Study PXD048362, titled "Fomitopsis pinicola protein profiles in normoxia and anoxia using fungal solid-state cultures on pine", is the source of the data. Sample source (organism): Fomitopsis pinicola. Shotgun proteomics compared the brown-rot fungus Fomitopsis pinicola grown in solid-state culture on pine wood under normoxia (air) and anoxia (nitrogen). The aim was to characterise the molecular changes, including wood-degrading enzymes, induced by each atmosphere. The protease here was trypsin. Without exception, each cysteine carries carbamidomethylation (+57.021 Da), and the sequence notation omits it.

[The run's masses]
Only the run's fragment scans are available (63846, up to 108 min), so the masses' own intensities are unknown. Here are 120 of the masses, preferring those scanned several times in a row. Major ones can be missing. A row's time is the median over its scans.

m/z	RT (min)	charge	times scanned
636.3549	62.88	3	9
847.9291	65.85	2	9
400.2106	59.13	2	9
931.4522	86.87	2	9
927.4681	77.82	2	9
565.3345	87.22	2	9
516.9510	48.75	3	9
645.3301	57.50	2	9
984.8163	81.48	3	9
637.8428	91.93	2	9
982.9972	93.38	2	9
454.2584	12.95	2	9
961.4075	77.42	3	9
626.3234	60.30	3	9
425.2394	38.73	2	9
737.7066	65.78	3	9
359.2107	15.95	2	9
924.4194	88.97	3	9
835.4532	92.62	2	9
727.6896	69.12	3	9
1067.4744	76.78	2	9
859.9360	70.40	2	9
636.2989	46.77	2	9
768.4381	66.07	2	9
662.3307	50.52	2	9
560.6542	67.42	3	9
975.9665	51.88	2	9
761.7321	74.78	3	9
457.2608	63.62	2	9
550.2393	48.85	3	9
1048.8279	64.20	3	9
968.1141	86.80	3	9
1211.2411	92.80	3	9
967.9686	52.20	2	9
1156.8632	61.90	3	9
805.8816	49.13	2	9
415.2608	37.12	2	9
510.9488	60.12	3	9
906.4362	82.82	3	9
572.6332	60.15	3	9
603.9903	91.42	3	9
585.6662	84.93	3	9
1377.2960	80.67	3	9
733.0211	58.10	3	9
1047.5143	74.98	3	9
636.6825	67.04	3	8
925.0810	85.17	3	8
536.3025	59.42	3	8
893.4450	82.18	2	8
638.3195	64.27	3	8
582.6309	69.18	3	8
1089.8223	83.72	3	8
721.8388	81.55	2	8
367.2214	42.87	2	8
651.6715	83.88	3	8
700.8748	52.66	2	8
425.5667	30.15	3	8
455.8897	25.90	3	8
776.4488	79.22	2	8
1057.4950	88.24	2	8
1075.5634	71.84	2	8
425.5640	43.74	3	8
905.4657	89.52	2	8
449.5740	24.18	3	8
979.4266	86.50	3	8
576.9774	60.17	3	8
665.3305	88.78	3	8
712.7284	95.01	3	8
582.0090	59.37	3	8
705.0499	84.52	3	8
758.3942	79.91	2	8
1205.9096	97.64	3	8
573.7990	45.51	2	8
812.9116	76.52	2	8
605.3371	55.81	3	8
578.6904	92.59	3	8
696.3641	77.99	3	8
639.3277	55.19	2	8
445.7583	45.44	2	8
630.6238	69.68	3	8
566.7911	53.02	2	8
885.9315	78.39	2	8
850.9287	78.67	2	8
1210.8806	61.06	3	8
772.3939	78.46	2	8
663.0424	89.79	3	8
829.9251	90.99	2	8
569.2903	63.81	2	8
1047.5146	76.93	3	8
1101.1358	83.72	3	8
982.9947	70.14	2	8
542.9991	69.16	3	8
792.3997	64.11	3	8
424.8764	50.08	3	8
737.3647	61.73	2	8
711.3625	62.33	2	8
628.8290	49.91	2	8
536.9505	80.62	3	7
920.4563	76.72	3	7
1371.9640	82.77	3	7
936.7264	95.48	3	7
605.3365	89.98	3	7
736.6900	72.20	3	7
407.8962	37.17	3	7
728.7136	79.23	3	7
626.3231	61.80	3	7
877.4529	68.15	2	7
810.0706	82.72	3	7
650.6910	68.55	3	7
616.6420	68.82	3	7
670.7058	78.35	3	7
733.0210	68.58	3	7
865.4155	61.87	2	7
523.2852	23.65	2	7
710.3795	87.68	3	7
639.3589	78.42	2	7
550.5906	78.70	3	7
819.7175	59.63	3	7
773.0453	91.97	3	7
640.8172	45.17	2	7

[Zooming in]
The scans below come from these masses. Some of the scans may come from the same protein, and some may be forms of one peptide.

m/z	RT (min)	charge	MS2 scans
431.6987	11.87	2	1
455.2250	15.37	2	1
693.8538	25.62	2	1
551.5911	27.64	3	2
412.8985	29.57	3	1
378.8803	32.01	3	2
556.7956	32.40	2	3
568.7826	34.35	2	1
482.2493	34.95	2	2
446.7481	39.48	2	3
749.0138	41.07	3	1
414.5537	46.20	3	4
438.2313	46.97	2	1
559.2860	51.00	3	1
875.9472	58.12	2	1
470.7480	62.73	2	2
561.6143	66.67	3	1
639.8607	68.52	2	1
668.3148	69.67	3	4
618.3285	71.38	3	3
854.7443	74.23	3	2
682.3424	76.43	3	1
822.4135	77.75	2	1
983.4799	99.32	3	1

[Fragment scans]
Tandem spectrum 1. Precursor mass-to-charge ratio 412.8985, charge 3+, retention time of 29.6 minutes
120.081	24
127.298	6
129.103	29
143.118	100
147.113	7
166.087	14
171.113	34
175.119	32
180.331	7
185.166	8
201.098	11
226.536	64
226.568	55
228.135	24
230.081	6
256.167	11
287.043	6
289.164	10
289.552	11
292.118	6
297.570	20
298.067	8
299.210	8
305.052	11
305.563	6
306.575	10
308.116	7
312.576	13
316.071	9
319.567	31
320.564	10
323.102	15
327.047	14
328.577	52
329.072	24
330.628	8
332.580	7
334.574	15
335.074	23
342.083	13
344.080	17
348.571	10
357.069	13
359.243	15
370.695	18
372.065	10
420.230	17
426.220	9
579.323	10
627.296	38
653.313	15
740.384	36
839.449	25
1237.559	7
Best match: GLAGVVLSNHGGR
Confidence: confident
Close rivals: -
Identified fragments:
143.118 a2
627.296 y6
740.384 y7
171.113 b2
175.119 y1
839.449 y8
228.135 int AGV
370.695 y7^2
420.230 y8^2
256.167 int GVV
289.164 y3
426.220 y4

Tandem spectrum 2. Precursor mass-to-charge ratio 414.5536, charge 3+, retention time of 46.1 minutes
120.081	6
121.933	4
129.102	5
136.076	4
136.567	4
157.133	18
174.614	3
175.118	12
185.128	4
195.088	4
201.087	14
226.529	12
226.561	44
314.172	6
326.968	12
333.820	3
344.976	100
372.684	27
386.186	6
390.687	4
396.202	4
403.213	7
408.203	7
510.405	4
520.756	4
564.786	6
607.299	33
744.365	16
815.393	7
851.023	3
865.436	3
Best match: LAELAHGFPMR
Confidence: confident
Close rivals: -
Identified fragments:
607.299 y5
372.684 y6^2
157.133 a2
744.365 y6
201.087 int AE
175.118 y1
403.213 y3
815.393 y7
408.203 y7^2
386.186 y3-17
314.172 b3
564.786 y10^2
120.081 Imm-F
520.756 y9-17^2
185.128 b2
195.088 int HG

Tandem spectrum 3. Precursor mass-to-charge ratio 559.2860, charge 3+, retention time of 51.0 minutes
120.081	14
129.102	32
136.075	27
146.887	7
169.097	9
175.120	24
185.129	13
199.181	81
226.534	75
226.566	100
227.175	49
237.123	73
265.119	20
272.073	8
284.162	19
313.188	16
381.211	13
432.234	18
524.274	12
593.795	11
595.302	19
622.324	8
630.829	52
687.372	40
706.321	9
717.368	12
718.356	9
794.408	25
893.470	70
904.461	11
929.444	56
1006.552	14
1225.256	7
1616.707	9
Best match: TYAPSKVPDAVDAWR
Confidence: fairly confident
Close rivals: -
Identified fragments:
237.123 a2
929.444 y8
136.075 Imm-Y
175.120 y1
265.119 b2
432.234 y3
313.188 int PSK
717.368 y6
622.324 y11^2

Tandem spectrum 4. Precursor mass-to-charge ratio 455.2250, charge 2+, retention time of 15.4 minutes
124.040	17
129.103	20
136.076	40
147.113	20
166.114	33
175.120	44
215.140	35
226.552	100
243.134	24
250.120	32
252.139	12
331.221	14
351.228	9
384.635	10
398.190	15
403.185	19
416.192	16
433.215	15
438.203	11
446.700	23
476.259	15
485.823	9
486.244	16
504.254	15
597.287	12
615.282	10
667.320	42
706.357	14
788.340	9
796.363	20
Best match: LEYANSGR
Confidence: confident
Close rivals: -
Identified fragments:
175.120 y1
667.320 y6
136.076 Imm-Y
215.140 a2
243.134 b2
796.363 y7
416.192 y4-17
486.244 y5-18
504.254 y5
433.215 y4

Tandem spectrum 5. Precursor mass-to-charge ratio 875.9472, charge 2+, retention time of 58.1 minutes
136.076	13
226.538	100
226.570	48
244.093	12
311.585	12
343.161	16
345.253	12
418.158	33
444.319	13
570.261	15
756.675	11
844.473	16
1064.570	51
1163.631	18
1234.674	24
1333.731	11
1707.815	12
Best match: SSNEVAVGYDEGVVVVK
Confidence: fairly confident
Close rivals: -
Identified fragments:
1064.570 y10
418.158 b4
1234.674 y12
1163.631 y11
343.161 int NEV
844.473 y8
570.261 b6-18
136.076 Imm-Y
444.319 y4
244.093 int NE
345.253 y3
1333.731 y13

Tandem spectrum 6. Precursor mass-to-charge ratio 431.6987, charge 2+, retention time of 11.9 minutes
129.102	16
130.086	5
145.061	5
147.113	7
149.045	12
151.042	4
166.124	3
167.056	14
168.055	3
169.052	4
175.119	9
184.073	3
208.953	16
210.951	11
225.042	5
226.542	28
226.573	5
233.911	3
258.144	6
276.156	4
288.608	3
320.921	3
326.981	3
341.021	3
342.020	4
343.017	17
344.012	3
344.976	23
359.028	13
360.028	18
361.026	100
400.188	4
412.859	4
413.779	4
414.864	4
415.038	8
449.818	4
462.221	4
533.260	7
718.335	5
Best match: GSGQAGEEK
Confidence: fairly confident
Close rivals: -
Identified fragments:
129.102 y1-18
533.260 y5
147.113 y1
258.144 y2-18
718.335 y7
130.086 y1-17
145.061 b2
462.221 y4
276.156 y2
184.073 b3-18

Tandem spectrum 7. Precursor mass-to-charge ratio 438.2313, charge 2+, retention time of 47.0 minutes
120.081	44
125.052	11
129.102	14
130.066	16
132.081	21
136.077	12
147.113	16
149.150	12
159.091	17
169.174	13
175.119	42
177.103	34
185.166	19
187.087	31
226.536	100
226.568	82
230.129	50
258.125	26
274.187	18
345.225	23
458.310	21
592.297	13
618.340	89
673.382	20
Best match: AWCIAVR
Confidence: fairly confident
Close rivals: -
Identified fragments:
618.340 y5
230.129 a2
175.119 y1
258.125 b2
345.225 y3
458.310 y4
274.187 y2
159.091 Imm-W

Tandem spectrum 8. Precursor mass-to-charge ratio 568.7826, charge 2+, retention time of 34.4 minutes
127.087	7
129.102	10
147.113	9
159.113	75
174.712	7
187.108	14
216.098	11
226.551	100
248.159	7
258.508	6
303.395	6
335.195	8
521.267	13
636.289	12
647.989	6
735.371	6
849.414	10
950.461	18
Best match: SVTNVDWSTK
Confidence: confident
Close rivals: -
Identified fragments:
159.113 a2
950.461 y8
187.108 b2
521.267 y4
216.098 int TN
129.102 y1-18
849.414 y7
147.113 y1
335.195 y3
248.159 y2
735.371 y6

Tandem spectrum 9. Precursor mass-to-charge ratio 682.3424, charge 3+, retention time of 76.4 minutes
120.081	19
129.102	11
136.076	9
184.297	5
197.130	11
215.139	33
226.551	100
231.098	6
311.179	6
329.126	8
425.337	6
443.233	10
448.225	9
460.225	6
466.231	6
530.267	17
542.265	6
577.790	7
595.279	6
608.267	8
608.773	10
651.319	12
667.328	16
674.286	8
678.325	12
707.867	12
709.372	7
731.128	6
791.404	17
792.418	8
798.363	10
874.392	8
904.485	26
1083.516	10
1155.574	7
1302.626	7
Best match: ELGTTEIFATALMHSPNGR
Confidence: fairly confident
Close rivals: -
Identified fragments:
215.139 a2
120.081 Imm-F
530.267 y5
667.328 y6
707.867 y13^2
651.319 y12^2
443.233 y4
798.363 y7
1083.516 y10
577.790 y11^2
542.265 y10^2

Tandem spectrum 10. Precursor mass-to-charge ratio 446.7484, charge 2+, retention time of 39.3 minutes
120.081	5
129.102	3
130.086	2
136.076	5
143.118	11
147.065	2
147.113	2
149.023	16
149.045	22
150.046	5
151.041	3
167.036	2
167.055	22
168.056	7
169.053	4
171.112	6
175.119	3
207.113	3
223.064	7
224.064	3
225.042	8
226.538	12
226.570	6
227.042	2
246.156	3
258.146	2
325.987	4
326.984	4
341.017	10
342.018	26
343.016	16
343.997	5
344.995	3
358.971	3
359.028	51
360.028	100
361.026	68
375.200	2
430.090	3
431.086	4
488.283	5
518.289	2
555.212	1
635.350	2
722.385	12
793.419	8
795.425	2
Best match: VASFLEAR
Confidence: fairly confident
Close rivals: -
Identified fragments:
722.385 y6
143.118 a2
793.419 y7
171.112 b2
120.081 Imm-F
488.283 y4
175.119 y1
246.156 y2
375.200 y3
258.146 b3
635.350 y5
518.289 b5

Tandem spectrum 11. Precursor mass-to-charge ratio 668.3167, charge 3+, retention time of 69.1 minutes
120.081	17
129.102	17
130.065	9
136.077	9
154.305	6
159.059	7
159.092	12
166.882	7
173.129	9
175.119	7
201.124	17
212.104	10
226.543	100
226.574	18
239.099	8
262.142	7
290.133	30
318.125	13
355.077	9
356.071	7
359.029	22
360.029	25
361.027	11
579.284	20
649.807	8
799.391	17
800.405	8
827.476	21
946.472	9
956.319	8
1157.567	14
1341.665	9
Best match: MWSLGSPSPNFSLEAHDK
Confidence: fairly confident
Close rivals: -
Identified fragments:
290.133 a2
579.284 y10^2
129.102 y1-18
799.391 y7
120.081 Imm-F
1157.567 y10
318.125 b2
159.092 Imm-W
946.472 y8
1341.665 y12
262.142 y2

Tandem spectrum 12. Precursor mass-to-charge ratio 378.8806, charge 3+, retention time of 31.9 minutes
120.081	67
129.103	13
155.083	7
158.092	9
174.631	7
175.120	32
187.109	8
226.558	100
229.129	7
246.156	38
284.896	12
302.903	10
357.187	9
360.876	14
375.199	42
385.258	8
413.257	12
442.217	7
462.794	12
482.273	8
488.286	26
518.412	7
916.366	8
Relative to scan 10, the neutral mass is about 242.14 Da heavier. Shared peaks include that scan's y1, y2, y3 and y4. Shifted by that mass: scan 10's b2 to 413.257 (b4 here).
Best match: NKVASFLEAR
Confidence: fairly confident
Close rivals: -
Identified fragments:
120.081 Imm-F
375.199 y3
246.156 y2
175.120 y1
488.286 y4
413.257 b4
357.187 y3-18
158.092 y1-17
385.258 a4
482.273 b5-18
229.129 y2-17

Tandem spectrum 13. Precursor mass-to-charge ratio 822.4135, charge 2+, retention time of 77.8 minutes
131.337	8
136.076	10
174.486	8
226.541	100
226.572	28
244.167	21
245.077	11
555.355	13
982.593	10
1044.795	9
Best match: EDMESAAEILPTIPK
Confidence: tentative
Close rivals: -
Identified fragments:
244.167 y2
555.355 y5
245.077 b2

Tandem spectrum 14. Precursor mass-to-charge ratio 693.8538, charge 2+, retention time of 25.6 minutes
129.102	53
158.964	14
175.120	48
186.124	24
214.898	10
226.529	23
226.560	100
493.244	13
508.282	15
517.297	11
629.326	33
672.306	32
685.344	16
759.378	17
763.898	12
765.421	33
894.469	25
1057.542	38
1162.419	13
Best match: SGGKYEGTVGLYR
Confidence: fairly confident
Close rivals: -
Identified fragments:
175.120 y1
1057.542 y9
765.421 y7
894.469 y8
685.344 precursor-17^2
508.282 y4
493.244 b5

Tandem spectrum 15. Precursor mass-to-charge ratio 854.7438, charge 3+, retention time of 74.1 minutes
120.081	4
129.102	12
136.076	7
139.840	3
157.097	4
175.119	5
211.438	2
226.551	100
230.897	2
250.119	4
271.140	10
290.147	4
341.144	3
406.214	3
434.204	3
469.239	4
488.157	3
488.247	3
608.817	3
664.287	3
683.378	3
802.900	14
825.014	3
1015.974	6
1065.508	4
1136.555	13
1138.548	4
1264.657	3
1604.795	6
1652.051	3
Best match: GVNYVDFYPGADKPYLVTASDDR
Confidence: fairly confident
Close rivals: -
Identified fragments:
802.900 y15^2
1136.555 y10
129.102 a2
271.140 b3
136.076 Imm-Y
1604.795 y15
175.119 y1
469.239 int PGADK
290.147 y2
157.097 b2
120.081 Imm-F
1264.657 y11
434.204 b4
341.144 int PGAD
664.287 y6

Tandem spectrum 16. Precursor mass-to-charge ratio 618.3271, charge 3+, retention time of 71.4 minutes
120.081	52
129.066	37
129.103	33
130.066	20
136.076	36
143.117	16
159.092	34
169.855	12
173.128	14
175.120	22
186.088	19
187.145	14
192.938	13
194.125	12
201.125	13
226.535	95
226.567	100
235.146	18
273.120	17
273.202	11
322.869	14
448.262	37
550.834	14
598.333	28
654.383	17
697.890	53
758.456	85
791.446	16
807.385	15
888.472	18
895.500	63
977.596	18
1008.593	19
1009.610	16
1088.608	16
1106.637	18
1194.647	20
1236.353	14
Best match: GAGSWSIDALHGGTLLAAR
Confidence: confident
Close rivals: -
Identified fragments:
758.456 y8
895.500 y9
697.890 y14^2
448.262 y9^2
129.066 b2
159.092 Imm-W
175.120 y1
1194.647 y12
1008.593 y10
186.088 b3
273.120 b4
654.383 y13^2

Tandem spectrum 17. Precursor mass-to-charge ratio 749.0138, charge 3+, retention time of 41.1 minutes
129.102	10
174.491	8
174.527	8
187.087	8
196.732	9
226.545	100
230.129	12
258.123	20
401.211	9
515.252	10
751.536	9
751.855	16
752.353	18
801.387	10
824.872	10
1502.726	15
Best match: AWEAGEVPDDDKGAGEAVETAK
Confidence: tentative
Close rivals: -
Identified fragments:
258.123 b2
752.353 y15^2 isotope
751.855 y15^2
1502.726 y15
230.129 a2
129.102 y1-18
801.387 y16^2

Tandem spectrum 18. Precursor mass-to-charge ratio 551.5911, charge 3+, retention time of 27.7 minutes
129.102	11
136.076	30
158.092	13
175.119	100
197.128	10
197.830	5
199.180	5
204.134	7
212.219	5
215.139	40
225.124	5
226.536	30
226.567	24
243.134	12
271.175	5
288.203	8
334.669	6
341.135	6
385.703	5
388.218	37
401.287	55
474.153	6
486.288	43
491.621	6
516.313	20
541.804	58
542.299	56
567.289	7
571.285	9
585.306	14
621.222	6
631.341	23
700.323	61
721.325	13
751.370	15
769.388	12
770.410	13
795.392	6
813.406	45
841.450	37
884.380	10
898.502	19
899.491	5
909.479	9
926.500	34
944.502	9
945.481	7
Best match: LGRDEPTYSMDPSGK
Confidence: fairly confident
Close rivals: -
Identified fragments:
388.218 y4
136.076 Imm-Y
751.370 b7-18
721.325 y7
769.388 b7
129.102 y1-18
884.380 y8
571.285 b5
204.134 y2
334.669 b6^2

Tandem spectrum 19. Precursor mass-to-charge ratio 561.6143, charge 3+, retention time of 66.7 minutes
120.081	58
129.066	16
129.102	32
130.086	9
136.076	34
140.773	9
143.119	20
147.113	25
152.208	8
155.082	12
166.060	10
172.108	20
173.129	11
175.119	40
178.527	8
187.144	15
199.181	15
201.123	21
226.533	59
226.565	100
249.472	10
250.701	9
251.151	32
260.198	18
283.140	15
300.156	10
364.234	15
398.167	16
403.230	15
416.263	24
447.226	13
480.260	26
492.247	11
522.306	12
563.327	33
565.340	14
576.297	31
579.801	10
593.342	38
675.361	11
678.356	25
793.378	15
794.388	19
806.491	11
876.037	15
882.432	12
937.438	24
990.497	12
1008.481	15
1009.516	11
Best match: KNWFVAGSDDFQLR
Confidence: confident
Close rivals: -
Identified fragments:
120.081 Imm-F
175.119 y1
563.327 y4
576.297 b4
678.356 y5
937.438 y8
416.263 y3
1008.481 y9
793.378 y6
675.361 b5
Looks chimeric with: IHISAAPGQDALFVIK (3+, m/z 560.65): y1 147.113, b2 251.151, y2 260.198, b3 364.234, b5 522.306, b6 593.342, b10 990.497

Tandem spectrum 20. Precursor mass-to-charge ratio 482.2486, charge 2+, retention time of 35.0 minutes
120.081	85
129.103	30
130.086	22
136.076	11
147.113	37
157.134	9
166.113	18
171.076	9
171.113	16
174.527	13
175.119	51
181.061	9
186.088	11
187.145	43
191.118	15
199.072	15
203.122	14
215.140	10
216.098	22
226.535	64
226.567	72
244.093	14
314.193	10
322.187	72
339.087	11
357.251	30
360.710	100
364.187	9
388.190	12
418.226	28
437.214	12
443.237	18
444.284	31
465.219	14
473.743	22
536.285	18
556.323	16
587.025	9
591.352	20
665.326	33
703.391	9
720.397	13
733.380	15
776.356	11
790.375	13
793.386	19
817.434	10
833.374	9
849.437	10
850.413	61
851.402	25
Best match: LGQEVDFR
Confidence: confident
Close rivals: -
Identified fragments:
120.081 Imm-F
322.187 y2
850.413 y7
175.119 y1
665.326 y5
793.386 y6
536.285 y4
171.113 b2
437.214 y3
388.190 y6-18^2
776.356 y6-17
833.374 y7-17

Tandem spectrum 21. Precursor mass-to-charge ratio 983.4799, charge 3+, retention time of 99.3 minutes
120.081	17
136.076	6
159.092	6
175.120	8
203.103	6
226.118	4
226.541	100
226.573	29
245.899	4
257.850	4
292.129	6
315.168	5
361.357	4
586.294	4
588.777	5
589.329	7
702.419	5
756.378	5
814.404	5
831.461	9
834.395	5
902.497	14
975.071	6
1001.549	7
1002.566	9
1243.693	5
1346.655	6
Best match: LEEGVDIGDEGVEESFEIVAEISEVVR
Confidence: fairly confident
Close rivals: -
Identified fragments:
120.081 Imm-F
902.497 y8
831.461 y7
175.120 y1
589.329 y5
702.419 y6
756.378 b7
1243.693 y11

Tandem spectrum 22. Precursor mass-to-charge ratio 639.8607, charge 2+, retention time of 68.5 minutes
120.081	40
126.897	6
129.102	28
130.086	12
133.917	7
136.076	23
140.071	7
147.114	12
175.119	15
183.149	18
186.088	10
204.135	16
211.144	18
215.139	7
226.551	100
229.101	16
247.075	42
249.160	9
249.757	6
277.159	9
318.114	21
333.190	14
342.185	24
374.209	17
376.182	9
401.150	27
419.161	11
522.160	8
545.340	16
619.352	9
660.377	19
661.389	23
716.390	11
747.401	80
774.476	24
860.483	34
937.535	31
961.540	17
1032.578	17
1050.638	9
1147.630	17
Best match: MPIYITATALGK
Confidence: confident
Close rivals: -
Identified fragments:
937.535 y9
129.102 y1-18
342.185 b3
774.476 y8
136.076 Imm-Y
661.389 y7
374.209 int PIY
229.101 b2
204.135 y2
130.086 y1-17
147.114 y1
Looks chimeric with: MDATISDLVTGR (2+, m/z 639.82): y1 175.119, b2 247.075, b3 318.114, y3 333.190, b4 419.161, y5 545.340, y7 747.401, y8 860.483, y9 961.540, y10 1032.578

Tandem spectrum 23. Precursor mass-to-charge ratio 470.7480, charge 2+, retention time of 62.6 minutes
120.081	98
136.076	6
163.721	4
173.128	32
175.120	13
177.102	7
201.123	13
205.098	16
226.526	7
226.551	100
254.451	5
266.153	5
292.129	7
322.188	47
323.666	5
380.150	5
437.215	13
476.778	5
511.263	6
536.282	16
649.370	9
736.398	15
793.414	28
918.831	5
Best match: FGSLVDFR
Confidence: confident
Close rivals: -
Identified fragments:
120.081 Imm-F
322.188 y2
173.128 int SL-28
793.414 y7
536.282 y4
205.098 b2
736.398 y6
175.120 y1
437.215 y3
201.123 int SL
649.370 y5
177.102 a2
292.129 b3

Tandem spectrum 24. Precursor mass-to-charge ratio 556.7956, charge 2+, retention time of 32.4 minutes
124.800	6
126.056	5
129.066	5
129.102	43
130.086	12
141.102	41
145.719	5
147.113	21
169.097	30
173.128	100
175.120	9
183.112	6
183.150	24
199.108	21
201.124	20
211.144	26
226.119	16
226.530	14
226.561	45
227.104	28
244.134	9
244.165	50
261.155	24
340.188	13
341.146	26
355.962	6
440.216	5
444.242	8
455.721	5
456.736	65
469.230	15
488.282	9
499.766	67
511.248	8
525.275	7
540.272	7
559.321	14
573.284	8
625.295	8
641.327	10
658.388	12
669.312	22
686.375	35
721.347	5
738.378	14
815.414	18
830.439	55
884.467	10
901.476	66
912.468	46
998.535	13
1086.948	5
Best match: TVPELEAEPK
Confidence: confident
Close rivals: -
Identified fragments:
173.128 a2
456.736 y8^2
244.165 y2
912.468 y8
129.102 y1-18
686.375 y6
669.312 int PELEAE
147.113 y1
201.124 b2
815.414 y7
469.230 int PELE
340.188 int PEL
130.086 y1-17
444.242 y4
573.284 y5
183.112 b2-18
Looks chimeric with: LPAGDVANLNK (2+, m/z 556.31): b2 211.144, y2 261.155, y4 488.282, y5 559.321, y6 658.388, b8 738.378, y8 830.439, y9 901.476

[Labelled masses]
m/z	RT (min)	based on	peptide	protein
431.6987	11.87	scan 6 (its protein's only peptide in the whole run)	GSGQAGEEK	Saccharopine dehydrogenase NADP binding domain-containing protein (S8FG92) (rests on one peptide)
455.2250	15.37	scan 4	LEYANSGR	PARP-type domain-containing protein (S8DV25)
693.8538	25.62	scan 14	SGGKYEGTVGLYR	2-hydroxyacid dehydrogenase (S8DML3)
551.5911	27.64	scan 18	LGRDEPTYSMDPSGK	Coatomer subunit beta' (S8FRH1)
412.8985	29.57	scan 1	GLAGVVLSNHGGR	L-lactate dehydrogenase (cytochrome) (S8FG25)
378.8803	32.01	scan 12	NKVASFLEAR	Coatomer subunit beta' (S8FRH1)
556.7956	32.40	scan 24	TVPELEAEPK	Coatomer subunit beta' (S8FRH1)
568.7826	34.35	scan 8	SVTNVDWSTK	L-lactate dehydrogenase (cytochrome) (S8FG25)
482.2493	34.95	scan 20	LGQEVDFR	PARP-type domain-containing protein (S8DV25)
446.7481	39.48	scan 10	VASFLEAR	Coatomer subunit beta' (S8FRH1)
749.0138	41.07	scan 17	AWEAGEVPDDDKGAGEAVETAK (uncertain)	PARP-type domain-containing protein (S8DV25), if the peptide is right
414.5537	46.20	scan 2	LAELAHGFPMR	2-hydroxyacid dehydrogenase (S8DML3)
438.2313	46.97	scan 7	AWCIAVR	Coatomer subunit beta' (S8FRH1)
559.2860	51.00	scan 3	TYAPSKVPDAVDAWR	Coatomer subunit beta' (S8FRH1)
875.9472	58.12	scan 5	SSNEVAVGYDEGVVVVK	Coatomer subunit beta' (S8FRH1)
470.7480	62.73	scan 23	FGSLVDFR	PARP-type domain-containing protein (S8DV25)
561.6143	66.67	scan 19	KNWFVAGSDDFQLR	Coatomer subunit beta' (S8FRH1)
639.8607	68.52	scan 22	MPIYITATALGK	L-lactate dehydrogenase (cytochrome) (S8FG25)
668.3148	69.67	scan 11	MWSLGSPSPNFSLEAHDK	Coatomer subunit beta' (S8FRH1)
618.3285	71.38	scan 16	GAGSWSIDALHGGTLLAAR	Coatomer subunit beta' (S8FRH1)
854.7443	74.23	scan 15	GVNYVDFYPGADKPYLVTASDDR	Coatomer subunit beta' (S8FRH1)
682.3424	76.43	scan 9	ELGTTEIFATALMHSPNGR	Coatomer subunit beta' (S8FRH1)
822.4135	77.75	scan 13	EDMESAAEILPTIPK (uncertain)	Coatomer subunit beta' (S8FRH1), if the peptide is right
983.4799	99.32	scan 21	LEEGVDIGDEGVEESFEIVAEISEVVR	Coatomer subunit beta' (S8FRH1)

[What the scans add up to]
- Scans 1, 8 and 22: 3 peptides of L-lactate dehydrogenase (cytochrome) (FOMPIDRAFT_1049707, S8FG25, Fomitopsis schrenkii). These scans cover residues 161-170, 178-189 and 350-362 of its 505 residues.
- Scans 2 and 14: 2 peptides of 2-hydroxyacid dehydrogenase (FOMPIDRAFT_1026385, S8DML3, Fomitopsis schrenkii). These scans cover residues 44-56 and 172-182 of its 333 residues.
- Scans 3, 5, 7, 9, 10, 11, 12, 15, 16, 18, 19, 21 and 24: 13 peptides of Coatomer subunit beta' (FOMPIDRAFT_159804, S8FRH1, Fomitopsis schrenkii). These scans cover residues 67-80, 167-207, 272-278, 280-311, 345-363, 426-444, 501-527, 621-630, 665-674 and 765-779 of its 842 residues. Scan 13 may belong here too.
- Scans 4, 20 and 23: 3 peptides of PARP-type domain-containing protein (FOMPIDRAFT_1038644, S8DV25, Fomitopsis schrenkii). These scans cover residues 14-21, 42-49 and 177-184 of its 388 residues. Scan 17 may belong here too.